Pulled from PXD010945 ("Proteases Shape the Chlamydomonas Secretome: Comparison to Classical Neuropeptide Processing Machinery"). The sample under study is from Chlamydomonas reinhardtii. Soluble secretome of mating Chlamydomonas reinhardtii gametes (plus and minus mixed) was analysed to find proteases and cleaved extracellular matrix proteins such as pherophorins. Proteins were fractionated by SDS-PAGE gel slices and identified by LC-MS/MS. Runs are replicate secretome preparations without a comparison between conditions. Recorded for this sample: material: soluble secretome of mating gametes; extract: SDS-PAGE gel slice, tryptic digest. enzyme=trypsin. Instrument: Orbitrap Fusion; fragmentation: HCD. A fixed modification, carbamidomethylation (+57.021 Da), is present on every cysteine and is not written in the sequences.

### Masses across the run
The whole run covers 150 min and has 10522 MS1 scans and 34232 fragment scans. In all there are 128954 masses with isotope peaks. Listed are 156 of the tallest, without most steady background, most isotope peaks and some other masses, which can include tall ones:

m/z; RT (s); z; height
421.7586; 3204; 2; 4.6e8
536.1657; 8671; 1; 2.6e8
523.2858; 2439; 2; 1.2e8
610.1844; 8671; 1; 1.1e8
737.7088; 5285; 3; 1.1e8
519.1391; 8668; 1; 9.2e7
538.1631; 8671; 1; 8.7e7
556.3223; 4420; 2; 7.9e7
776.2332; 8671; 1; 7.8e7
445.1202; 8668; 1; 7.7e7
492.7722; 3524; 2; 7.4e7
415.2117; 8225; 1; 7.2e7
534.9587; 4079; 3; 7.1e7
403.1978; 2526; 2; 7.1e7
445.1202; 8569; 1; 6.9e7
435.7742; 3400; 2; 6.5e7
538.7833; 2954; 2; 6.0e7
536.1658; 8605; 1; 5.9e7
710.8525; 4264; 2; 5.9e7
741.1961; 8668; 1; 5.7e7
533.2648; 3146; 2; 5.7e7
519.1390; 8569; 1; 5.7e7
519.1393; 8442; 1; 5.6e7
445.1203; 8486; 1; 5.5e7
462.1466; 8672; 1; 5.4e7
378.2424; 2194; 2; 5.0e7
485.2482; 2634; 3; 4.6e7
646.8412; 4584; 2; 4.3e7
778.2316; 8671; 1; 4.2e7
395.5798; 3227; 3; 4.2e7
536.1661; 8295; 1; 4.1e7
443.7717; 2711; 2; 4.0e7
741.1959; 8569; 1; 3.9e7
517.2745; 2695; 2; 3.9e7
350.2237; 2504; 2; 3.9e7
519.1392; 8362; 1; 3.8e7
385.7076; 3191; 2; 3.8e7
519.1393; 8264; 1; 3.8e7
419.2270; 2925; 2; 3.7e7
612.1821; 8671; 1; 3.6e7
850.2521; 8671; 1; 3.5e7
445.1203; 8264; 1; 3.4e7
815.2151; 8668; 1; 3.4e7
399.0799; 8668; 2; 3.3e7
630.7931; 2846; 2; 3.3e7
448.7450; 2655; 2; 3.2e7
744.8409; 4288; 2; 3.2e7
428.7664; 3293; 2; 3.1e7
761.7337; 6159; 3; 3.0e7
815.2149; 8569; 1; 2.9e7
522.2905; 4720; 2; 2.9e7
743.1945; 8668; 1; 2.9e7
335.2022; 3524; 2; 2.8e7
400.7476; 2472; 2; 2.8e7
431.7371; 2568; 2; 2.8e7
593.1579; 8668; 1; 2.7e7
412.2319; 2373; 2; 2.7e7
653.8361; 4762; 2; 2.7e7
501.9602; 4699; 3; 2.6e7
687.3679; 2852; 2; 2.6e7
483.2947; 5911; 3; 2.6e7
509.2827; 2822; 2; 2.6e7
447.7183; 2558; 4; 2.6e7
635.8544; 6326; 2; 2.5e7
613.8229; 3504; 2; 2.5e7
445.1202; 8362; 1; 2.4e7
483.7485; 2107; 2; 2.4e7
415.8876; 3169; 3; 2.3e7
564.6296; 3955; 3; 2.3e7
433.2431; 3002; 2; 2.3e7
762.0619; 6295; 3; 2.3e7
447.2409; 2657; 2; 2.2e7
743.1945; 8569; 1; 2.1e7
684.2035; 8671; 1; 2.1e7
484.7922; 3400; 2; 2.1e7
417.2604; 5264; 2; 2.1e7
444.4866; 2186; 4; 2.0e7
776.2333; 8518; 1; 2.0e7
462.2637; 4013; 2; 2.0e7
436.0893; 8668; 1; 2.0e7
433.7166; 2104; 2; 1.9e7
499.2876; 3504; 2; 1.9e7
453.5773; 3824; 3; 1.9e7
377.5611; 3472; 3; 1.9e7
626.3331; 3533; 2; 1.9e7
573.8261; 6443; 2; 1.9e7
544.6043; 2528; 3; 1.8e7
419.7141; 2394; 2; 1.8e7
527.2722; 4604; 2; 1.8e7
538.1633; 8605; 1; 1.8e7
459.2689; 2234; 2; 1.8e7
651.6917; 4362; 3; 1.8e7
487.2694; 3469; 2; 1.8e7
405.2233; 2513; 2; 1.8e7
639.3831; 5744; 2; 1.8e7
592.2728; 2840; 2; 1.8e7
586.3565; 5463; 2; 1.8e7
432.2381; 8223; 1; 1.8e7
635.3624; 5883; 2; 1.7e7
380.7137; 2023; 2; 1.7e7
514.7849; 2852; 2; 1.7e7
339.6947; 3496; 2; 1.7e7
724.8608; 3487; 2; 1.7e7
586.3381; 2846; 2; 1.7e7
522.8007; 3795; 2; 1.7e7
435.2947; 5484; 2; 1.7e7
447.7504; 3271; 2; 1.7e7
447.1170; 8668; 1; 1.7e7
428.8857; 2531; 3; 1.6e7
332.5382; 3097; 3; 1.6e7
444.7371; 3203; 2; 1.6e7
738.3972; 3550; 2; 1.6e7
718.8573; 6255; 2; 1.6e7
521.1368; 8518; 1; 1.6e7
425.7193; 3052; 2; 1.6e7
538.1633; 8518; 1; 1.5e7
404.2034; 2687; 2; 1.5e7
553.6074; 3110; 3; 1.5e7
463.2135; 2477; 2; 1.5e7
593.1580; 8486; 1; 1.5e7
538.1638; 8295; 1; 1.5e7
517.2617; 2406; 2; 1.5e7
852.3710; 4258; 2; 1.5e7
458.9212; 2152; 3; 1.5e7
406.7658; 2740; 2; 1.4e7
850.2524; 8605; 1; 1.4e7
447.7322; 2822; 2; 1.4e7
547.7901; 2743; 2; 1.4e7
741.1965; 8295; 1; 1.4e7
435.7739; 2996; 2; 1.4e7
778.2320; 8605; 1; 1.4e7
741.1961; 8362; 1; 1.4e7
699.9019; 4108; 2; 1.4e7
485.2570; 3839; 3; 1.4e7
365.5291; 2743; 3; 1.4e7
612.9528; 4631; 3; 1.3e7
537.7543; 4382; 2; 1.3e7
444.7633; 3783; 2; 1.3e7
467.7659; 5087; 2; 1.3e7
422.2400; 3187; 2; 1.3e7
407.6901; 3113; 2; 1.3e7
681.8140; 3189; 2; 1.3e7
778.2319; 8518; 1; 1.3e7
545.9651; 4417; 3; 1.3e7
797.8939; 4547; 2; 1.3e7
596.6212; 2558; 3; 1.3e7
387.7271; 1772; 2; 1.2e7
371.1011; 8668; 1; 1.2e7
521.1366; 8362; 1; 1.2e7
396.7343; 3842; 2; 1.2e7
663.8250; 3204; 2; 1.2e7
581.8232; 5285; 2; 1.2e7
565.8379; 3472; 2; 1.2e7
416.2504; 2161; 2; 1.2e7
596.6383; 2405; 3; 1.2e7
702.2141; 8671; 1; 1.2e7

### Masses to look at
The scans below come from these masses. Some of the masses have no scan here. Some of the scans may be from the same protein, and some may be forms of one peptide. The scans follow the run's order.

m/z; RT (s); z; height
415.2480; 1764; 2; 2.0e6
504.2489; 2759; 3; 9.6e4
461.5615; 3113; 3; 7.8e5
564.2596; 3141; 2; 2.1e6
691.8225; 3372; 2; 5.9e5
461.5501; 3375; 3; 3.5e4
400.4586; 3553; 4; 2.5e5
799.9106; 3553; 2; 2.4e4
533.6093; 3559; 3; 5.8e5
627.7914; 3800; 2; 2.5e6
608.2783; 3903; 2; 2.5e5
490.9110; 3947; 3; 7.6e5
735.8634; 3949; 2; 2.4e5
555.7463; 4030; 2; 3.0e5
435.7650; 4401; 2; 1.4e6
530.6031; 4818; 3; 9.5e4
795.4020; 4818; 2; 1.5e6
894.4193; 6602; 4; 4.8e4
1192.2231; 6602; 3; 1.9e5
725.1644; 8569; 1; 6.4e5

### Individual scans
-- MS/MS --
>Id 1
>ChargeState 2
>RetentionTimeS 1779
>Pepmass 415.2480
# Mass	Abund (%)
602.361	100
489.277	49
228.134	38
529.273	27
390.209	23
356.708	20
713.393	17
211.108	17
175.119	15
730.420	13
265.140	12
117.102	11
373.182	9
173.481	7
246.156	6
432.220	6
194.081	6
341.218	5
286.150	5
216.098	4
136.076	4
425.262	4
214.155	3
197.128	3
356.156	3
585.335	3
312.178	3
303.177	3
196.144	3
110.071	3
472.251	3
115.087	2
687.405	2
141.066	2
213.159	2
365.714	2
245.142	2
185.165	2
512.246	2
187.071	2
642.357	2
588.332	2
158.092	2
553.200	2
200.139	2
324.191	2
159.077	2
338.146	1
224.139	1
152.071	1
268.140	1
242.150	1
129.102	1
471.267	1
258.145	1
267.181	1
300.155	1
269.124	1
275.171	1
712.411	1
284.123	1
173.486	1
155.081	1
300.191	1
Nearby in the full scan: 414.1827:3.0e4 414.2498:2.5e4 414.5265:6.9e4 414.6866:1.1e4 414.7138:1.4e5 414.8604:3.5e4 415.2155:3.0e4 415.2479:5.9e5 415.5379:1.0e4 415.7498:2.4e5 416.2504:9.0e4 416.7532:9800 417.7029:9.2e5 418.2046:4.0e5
Annotation:
y5: 602.361
y4: 489.277
b2: 228.134
y3: 390.209
y6-H2O^2+: 356.708
y6-NH3: 713.393
b2-NH3: 211.108
y1: 175.119
y6: 730.420
y3-NH3: 373.182
b3: 341.218
y2-NH3: 286.150
int(SQ): 216.098
int(QI-CO): 214.155
y5-NH3: 585.335
y2: 303.177
y4-NH3: 472.251
int(IV): 213.159
y6^2+: 365.714
y4^2+: 245.142
int(IV-CO): 185.165
y1-NH3: 158.092
a2: 200.139
b3-NH3: 324.191
int(QI): 242.150
y4-H2O: 471.267
y6-H2O: 712.411
int(IVS): 300.191
Peptide matches:
1. VQIVSQR (prob. 0.99)

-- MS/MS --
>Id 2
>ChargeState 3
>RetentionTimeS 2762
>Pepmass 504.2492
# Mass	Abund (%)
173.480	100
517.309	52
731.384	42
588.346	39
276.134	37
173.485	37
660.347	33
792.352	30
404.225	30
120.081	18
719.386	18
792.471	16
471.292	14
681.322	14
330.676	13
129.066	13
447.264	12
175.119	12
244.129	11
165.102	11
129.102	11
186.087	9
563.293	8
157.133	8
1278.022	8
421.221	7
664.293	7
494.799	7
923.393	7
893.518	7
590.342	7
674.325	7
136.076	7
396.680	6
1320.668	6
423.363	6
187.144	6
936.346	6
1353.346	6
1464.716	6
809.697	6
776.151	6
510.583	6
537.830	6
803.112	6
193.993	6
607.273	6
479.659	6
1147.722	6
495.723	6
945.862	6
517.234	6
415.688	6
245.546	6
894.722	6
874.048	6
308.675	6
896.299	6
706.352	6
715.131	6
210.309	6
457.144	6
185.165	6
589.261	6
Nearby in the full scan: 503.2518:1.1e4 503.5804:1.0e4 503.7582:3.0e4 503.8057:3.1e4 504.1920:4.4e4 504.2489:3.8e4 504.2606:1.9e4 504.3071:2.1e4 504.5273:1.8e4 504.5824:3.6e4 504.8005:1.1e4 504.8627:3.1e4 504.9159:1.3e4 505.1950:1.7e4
Annotation:
y4: 517.309
y5: 588.346
b7: 792.352
y3: 404.225
y6: 719.386
y1: 175.119
b2: 244.129
b6: 664.293
b8: 923.393
imm(Y): 136.076
b7^2+: 396.680
b5: 607.273
b5-H2O: 589.261
Peptide matches:
1. KDYEAGQMALTQR (prob. 0.99)

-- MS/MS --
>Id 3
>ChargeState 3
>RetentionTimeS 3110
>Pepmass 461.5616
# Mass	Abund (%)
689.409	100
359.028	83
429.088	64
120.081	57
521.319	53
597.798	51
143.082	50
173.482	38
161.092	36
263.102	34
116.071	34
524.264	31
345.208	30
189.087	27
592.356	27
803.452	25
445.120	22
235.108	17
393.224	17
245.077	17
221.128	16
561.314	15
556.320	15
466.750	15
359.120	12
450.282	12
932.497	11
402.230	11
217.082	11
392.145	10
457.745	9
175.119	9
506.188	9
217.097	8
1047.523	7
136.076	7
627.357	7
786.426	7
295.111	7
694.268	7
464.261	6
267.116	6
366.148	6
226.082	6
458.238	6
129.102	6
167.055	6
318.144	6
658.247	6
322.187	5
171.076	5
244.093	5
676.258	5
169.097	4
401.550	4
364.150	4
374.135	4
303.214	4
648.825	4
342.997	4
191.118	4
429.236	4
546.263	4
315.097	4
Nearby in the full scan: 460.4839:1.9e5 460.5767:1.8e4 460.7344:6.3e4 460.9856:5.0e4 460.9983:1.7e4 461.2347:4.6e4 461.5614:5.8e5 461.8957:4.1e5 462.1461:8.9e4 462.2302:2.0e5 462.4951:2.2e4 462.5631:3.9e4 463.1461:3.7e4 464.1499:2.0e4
Annotation:
y6: 689.409
imm(F): 120.081
y4: 521.319
y10^2+: 597.798
int(AA): 143.082
a2: 161.092
int(FD): 263.102
y9^2+: 524.264
y6^2+: 345.208
b2: 189.087
y5: 592.356
y7: 803.452
int(FD-CO): 235.108
int(DE): 245.077
y8^2+: 466.750
int(DEN): 359.120
y3: 450.282
y8: 932.497
y7^2+: 402.230
int(DE-CO): 217.082
int(FDE): 392.145
y8-H2O^2+: 457.745
int(FDEN): 506.188
y9: 1047.523
y7-NH3: 786.426
b6: 694.268
int(EN-H2O): 226.082
y8-NH3^2+: 458.238
y1-H2O: 129.102
b3-H2O: 318.144
b2-H2O: 171.076
int(EN): 244.093
b6-H2O: 676.258
int(PA): 169.097
int(TFD): 364.150
int(FDE-H2O): 374.135
y2: 303.214
Peptide matches:
1. STFDENPAAFRK (prob. 0.99)

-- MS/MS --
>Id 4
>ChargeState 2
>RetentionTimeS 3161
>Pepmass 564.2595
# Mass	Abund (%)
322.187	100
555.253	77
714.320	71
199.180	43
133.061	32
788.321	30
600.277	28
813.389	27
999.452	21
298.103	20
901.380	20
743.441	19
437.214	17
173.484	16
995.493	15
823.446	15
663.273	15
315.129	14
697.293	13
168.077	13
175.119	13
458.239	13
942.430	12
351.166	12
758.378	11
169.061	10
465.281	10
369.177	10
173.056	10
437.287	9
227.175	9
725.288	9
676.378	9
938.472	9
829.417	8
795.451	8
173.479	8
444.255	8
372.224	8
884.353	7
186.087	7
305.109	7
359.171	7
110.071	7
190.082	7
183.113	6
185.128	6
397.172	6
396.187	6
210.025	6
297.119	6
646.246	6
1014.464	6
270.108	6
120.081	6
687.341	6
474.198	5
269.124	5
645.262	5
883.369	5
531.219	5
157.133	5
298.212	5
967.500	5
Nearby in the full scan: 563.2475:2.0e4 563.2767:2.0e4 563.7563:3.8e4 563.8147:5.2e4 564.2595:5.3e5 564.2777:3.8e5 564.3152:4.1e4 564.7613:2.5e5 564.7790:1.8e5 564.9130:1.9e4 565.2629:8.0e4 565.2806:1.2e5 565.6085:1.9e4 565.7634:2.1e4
Annotation:
y2: 322.187
prec-H2O^2+: 555.253
y5: 714.320
b7-H2O: 788.321
y4: 600.277
y6: 813.389
y8: 999.452
b3-NH3: 298.103
y3: 437.214
b3: 315.129
y5-NH3: 697.293
b2-H2O: 168.077
y1: 175.119
y7: 942.430
b2-NH3: 169.061
b2: 186.087
b4-NH3: 397.172
b4-H2O: 396.187
b3-H2O: 297.119
imm(F): 120.081
Peptide matches:
1. QGEVNYDFR (prob. 0.99)

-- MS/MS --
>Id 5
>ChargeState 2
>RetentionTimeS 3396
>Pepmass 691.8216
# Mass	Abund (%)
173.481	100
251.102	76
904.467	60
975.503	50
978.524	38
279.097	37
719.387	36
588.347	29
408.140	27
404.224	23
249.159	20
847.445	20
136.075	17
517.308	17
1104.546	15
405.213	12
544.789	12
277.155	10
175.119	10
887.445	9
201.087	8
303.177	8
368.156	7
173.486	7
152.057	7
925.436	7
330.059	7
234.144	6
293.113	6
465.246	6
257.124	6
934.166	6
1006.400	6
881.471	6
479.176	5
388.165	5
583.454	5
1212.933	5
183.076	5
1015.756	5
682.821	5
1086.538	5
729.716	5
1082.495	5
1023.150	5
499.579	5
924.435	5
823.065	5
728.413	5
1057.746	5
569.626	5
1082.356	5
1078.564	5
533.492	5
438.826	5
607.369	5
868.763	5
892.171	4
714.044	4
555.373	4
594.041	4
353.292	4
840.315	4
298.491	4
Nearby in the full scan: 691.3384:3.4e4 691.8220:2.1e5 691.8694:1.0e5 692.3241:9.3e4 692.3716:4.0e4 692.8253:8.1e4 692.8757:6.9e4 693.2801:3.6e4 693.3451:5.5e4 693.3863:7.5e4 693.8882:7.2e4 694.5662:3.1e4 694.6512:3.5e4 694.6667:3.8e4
Relative to scan 2, the neutral mass is about 128.10 Da lighter. The peaks in common include scan 2's y1, y3, y4, y5 and y6. Shifted by that mass: that scan's b5 to 479.176 (b4 here).
Annotation:
a2: 251.102
y8: 904.467
y9: 975.503
b2: 279.097
y6: 719.387
y5: 588.347
b3: 408.140
y3: 404.224
y7: 847.445
imm(Y): 136.075
y4: 517.308
y10: 1104.546
y1: 175.119
y8-NH3: 887.445
int(EA): 201.087
y2: 303.177
int(YE): 293.113
int(AGQ): 257.124
b4: 479.176
int(AGQM): 388.165
int(EA-H2O): 183.076
prec-H2O^2+: 682.821
y10-H2O: 1086.538
Peptide matches:
1. DYEAGQMALTQR (prob. 0.99)

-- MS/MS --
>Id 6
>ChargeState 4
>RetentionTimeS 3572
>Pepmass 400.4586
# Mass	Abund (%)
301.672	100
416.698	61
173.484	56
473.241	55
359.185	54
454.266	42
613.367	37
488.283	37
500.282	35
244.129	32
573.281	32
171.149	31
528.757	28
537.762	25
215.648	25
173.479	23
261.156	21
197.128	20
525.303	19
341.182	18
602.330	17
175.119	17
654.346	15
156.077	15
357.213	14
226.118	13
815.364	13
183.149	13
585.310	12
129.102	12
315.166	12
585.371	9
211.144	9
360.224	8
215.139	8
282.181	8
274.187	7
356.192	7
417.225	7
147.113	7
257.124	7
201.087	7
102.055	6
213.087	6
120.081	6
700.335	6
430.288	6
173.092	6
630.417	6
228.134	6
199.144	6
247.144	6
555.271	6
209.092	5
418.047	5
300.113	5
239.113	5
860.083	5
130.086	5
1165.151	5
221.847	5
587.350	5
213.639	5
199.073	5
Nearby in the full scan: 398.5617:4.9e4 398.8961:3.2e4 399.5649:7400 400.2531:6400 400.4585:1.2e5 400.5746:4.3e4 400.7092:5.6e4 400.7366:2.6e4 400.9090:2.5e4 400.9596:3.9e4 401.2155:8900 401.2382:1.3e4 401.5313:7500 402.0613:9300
Annotation:
y5^2+: 301.672
y7^2+: 416.698
y8^2+: 473.241
y6^2+: 359.185
b4: 454.266
b2: 244.129
y10^2+: 573.281
y9-H2O^2+: 528.757
y9^2+: 537.762
y3^2+: 215.648
b5: 525.303
b3: 341.182
y1: 175.119
b6: 654.346
b2-H2O: 226.118
y7-NH3: 815.364
int(PL-CO): 183.149
y5-NH3: 585.310
int(PL): 211.144
int(PLA): 282.181
y2: 274.187
int(AE): 201.087
imm(E): 102.055
int(DP): 213.087
y6-NH3: 700.335
y3: 430.288
int(AE-CO): 173.092
Peptide matches:
1. KDPLAEIDDGDRVR (prob. 0.99)

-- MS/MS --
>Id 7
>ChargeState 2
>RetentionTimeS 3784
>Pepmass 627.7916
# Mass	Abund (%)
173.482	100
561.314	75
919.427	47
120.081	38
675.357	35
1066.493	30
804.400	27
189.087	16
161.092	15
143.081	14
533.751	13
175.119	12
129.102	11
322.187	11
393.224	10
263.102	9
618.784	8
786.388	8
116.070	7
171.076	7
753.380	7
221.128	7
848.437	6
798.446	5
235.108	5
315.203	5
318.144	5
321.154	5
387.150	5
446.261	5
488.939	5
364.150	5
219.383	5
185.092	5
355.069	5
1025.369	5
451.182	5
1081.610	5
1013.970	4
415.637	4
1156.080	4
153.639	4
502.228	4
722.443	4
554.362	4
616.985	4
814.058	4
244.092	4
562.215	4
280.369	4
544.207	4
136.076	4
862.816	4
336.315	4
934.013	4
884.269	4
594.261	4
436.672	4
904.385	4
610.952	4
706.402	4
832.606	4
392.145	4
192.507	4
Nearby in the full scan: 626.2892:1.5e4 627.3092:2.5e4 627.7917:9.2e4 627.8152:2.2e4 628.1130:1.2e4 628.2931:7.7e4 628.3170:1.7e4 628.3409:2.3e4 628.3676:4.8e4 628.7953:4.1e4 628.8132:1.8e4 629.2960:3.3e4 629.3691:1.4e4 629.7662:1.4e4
Compared with scan 3, the neutral mass is about 128.09 Da lighter. Recurring here: scan 3's b2. Shifted by that mass: scan 3's y2 to 175.119 (y1 here), y3 to 322.187 (y2 here), y4 to 393.224 (y3 here), y6 to 561.314 (y5 here), y7 to 675.357 (y6 here).
Annotation:
y5: 561.314
y8: 919.427
imm(F): 120.081
y6: 675.357
y9: 1066.493
y7: 804.400
b2: 189.087
a2: 161.092
int(AA): 143.081
y9^2+: 533.751
y1: 175.119
y2: 322.187
y3: 393.224
int(FD): 263.102
prec-H2O^2+: 618.784
y7-H2O: 786.388
b2-H2O: 171.076
int(FD-CO): 235.108
b3-H2O: 318.144
int(TFD): 364.150
b4: 451.182
int(EN): 244.092
b5-H2O: 562.215
int(FDE): 392.145
Peptide matches:
1. STFDENPAAFR (prob. 0.99)

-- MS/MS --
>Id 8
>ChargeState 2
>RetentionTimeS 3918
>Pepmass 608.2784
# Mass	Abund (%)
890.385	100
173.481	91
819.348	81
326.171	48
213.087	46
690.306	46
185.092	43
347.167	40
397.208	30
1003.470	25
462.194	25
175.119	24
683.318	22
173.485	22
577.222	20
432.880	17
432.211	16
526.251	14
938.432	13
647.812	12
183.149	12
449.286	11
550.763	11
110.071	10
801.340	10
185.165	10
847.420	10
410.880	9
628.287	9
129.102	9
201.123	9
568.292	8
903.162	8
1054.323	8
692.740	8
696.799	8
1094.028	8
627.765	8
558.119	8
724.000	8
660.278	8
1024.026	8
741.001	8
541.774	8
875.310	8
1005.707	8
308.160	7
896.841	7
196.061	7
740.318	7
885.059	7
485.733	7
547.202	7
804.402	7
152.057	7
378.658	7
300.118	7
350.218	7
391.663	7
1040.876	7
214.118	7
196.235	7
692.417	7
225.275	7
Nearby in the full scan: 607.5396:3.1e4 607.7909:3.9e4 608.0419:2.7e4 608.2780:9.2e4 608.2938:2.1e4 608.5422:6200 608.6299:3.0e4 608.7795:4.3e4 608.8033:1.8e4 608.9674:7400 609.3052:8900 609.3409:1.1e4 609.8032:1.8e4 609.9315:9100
Annotation:
y8: 890.385
y7: 819.348
b3: 326.171
b2: 213.087
y6: 690.306
a2: 185.092
y3: 347.167
b4: 397.208
y9: 1003.470
y4: 462.194
y1: 175.119
y5: 577.222
b5: 526.251
y10^2+: 550.763
y7-H2O: 801.340
b3-H2O: 308.160
Peptide matches:
1. DPLAEIDDGDR (prob. 0.99)

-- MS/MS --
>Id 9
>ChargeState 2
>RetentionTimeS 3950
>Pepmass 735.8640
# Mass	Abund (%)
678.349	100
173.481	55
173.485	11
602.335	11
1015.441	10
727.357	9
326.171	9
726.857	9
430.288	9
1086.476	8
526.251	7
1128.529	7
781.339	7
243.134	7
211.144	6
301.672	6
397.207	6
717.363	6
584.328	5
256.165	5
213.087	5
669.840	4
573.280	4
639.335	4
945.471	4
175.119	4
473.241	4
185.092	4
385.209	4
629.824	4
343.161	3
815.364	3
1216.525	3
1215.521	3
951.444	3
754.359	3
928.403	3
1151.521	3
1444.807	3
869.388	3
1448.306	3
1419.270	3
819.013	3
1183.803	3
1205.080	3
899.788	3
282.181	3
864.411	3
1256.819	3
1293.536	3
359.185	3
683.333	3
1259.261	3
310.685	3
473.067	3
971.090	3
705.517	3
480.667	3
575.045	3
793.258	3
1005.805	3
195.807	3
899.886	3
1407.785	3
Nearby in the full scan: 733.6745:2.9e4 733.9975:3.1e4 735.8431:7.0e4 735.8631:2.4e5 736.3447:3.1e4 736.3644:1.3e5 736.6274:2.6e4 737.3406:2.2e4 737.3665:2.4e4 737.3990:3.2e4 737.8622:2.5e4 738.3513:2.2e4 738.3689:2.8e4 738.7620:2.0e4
Against scan 6, the neutral mass is about 128.09 Da lighter. Recurring here: scan 6's y1, y3, y6^2+, y8^2+ and y10^2+. Shifted by that mass: scan 6's b3 to 213.087 (b2 here), b4 to 326.171 (b3 here), b5 to 397.207 (b4 here), b6 to 526.251 (b5 here).
Annotation:
y12^2+: 678.349
y5: 602.335
prec-H2O^2+ M+1: 727.357
b3: 326.171
prec-H2O^2+: 726.857
y3: 430.288
b5: 526.251
y10-NH3: 1128.529
int(EI): 243.134
int(PL): 211.144
b4: 397.207
y6: 717.363
y5-H2O: 584.328
b2: 213.087
y12-NH3^2+: 669.840
y10^2+: 573.280
b6: 639.335
y8: 945.471
y1: 175.119
y8^2+: 473.241
a2: 185.092
y11^2+: 629.824
y7-NH3: 815.364
b7: 754.359
b8: 869.388
int(PLA): 282.181
y6^2+: 359.185
Peptide matches:
1. DPLAEIDDGDRVR (prob. 0.99)
Apparently also in the isolation window: AAIEASFGSVDEM[Oxidation]K/2 at m/z 735.84, with b3 256.165, b4 385.209, y7 781.339, y8 928.403, y9 1015.441, y10 1086.476, y11 1215.521

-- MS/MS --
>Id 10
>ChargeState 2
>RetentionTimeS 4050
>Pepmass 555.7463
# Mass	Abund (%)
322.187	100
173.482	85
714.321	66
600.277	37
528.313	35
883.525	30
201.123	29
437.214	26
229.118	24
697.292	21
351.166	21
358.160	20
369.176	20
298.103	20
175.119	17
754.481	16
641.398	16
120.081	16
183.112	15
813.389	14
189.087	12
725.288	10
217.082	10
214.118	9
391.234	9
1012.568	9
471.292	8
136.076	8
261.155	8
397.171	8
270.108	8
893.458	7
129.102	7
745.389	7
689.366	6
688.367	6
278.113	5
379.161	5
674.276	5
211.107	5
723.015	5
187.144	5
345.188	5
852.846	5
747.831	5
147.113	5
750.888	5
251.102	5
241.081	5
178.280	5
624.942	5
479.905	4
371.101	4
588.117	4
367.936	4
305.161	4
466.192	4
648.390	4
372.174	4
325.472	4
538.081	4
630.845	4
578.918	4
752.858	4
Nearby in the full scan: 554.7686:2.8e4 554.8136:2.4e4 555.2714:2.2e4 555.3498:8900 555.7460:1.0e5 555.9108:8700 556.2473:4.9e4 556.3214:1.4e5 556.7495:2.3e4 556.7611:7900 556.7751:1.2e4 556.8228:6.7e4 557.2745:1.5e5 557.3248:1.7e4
Against scan 4, the neutral mass is about 17.03 Da lighter. The peaks in common include that scan's y1, y2, y3, y4, y5 and y6. Shifted by that mass: that scan's b3 to 298.103.
Annotation:
y2: 322.187
y5: 714.321
y4: 600.277
y3: 437.214
y5-NH3: 697.292
a4: 369.176
b3: 298.103
y1: 175.119
imm(F): 120.081
y6: 813.389
int(VN): 214.118
imm(Y): 136.076
b4: 397.171
a3: 270.108
int(NY): 278.113
b4-H2O: 379.161
b6: 674.276
y2-NH3: 305.161
Peptide matches:
1. [Gln->pyro-Glu]-QGEVNYDFR (prob. 0.99)
Apparently also in the isolation window: VEEILGPINK/2 at m/z 556.32, with y1 147.113, b2 229.118, y2 261.155, b3 358.160, y4 471.292, y5 528.313, y6 641.398, y7 754.481, y8 883.525, y9 1012.568

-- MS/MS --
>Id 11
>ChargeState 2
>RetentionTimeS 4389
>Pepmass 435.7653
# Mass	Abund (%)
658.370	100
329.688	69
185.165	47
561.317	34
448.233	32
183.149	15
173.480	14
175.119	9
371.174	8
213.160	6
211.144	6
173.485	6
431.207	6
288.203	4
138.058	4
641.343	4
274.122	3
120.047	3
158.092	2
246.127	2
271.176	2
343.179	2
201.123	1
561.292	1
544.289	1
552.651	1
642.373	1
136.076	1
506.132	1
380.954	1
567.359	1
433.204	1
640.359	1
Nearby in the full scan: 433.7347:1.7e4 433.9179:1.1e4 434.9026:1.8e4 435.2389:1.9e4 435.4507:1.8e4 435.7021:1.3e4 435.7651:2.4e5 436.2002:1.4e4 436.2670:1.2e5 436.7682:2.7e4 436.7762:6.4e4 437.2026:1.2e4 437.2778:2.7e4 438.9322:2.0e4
Annotation:
y5: 658.370
y5^2+: 329.688
a2: 185.165
y4: 561.317
y3: 448.233
int(IP-CO): 183.149
y1: 175.119
int(PLC): 371.174
b2: 213.160
int(IP): 211.144
y3-NH3: 431.207
y2: 288.203
y5-NH3: 641.343
int(LC): 274.122
y1-NH3: 158.092
int(LC-CO): 246.127
y2-NH3: 271.176
y4-NH3: 544.289
Peptide matches:
1. VIPLCLR (prob. 0.99)

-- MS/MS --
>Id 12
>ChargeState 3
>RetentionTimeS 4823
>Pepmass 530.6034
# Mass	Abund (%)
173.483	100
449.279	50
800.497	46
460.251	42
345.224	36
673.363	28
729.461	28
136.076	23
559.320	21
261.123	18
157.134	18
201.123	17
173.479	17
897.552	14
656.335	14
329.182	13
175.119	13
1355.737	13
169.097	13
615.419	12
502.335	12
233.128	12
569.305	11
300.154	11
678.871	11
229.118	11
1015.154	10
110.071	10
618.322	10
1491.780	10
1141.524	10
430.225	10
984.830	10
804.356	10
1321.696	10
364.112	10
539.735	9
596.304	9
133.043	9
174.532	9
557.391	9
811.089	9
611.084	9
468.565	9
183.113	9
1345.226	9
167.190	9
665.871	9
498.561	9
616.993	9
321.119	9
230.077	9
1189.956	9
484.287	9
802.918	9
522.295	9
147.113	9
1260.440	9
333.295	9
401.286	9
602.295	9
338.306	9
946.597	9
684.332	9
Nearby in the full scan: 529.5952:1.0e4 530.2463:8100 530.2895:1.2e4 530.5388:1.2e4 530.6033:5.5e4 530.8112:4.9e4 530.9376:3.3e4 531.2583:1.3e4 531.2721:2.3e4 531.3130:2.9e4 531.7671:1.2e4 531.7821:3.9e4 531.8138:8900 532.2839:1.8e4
Annotation:
y4: 460.251
y3: 345.224
y6: 673.363
y5: 559.320
b2: 201.123
y6-NH3: 656.335
b3: 329.182
y1: 175.119
b7: 804.356
imm(C(cam)): 133.043
b2-H2O: 183.113
b5: 602.295
Peptide matches:
1. ISQICSDLNVDGIR (prob. 0.99)
Apparently also in the isolation window: YPANITLLR/2 at m/z 530.81, with b2 261.123, y3 401.286, y4 502.335, y5 615.419, y6 729.461, y7 800.497, y8 897.552

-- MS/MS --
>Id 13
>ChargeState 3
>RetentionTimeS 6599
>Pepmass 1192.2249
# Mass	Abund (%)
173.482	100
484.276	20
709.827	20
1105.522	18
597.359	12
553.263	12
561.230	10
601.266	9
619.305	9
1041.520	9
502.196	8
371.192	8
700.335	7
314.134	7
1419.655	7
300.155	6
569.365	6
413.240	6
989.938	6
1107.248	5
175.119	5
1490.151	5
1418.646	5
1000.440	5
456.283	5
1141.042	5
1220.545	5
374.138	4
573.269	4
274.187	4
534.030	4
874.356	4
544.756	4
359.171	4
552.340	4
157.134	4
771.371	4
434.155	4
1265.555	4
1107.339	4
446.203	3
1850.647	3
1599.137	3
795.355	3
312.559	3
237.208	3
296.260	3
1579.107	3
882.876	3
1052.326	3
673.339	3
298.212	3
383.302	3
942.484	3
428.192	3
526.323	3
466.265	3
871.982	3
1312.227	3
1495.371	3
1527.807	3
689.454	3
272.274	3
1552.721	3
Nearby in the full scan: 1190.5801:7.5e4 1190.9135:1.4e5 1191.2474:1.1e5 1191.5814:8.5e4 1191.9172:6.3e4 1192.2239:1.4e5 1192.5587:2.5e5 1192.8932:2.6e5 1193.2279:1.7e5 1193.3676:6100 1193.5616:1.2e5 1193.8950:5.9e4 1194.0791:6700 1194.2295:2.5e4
Annotation:
b5: 484.276
y12^2+: 709.827
y9: 1105.522
b6: 597.359
y9^2+: 553.263
int(PFNSD): 561.230
int(PEM[Oxidation]QV): 601.266
y5: 619.305
y9-CH4SO: 1041.520
int(PEM[Oxidation]Q): 502.196
b4: 371.192
int(PEM[Oxidation]QVV): 700.335
int(DPT): 314.134
y12 M+1: 1419.655
int(LAD): 300.155
a6: 569.365
int(LADL): 413.240
y17^2+: 989.938
y1: 175.119
y12: 1418.646
a5: 456.283
y10: 1220.545
int(PEM[Oxidation]): 374.138
y2: 274.187
int(PFN): 359.171
a2: 157.134
int(PFNS): 446.203
b5-H2O: 466.265
Peptide matches:
1. ALADLLPEM[Oxidation]QVVANDPFNSDPTDPELM[Oxidation]SEEVR (prob. 0.90)

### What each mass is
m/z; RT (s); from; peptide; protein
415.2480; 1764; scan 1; VQIVSQR; CHLI
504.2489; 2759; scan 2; KDYEAGQMALTQR; CHLI
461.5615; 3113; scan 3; STFDENPAAFRK; CHLI
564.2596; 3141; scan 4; QGEVNYDFR; CHLI
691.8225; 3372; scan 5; DYEAGQMALTQR; CHLI
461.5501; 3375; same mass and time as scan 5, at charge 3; DYEAGQMALTQR; CHLI
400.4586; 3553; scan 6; KDPLAEIDDGDRVR; CHLI
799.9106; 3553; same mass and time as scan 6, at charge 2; KDPLAEIDDGDRVR; CHLI
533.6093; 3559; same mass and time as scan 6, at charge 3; KDPLAEIDDGDRVR; CHLI
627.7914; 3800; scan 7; STFDENPAAFR; CHLI
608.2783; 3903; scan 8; DPLAEIDDGDR; CHLI
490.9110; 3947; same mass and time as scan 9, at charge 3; DPLAEIDDGDRVR; CHLI
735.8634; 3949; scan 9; DPLAEIDDGDRVR; CHLI
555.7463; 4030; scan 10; [Gln->pyro-Glu]-QGEVNYDFR; CHLI
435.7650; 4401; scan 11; VIPLCLR; CHLI
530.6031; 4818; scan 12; ISQICSDLNVDGIR; CHLI
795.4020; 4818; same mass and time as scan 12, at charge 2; ISQICSDLNVDGIR; CHLI
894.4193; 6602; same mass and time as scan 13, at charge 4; ALADLLPEM[Oxidation]QVVANDPFNSDPTDPELM[Oxidation]SEEVR; CHLI
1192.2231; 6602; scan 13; ALADLLPEM[Oxidation]QVVANDPFNSDPTDPELM[Oxidation]SEEVR; CHLI
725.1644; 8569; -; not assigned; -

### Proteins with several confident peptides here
- Scans 1, 2, 3, 4, 5, 6, 7, 8, 9, 10, 11, 12 and 13: 12 peptides of Magnesium-chelatase subunit ChlI, chloroplastic (CHLI, Q94FT3). These scans cover residues 122-153, 290-320, 330-338, 341-354, 383-389 and 394-407 of its 417 residues.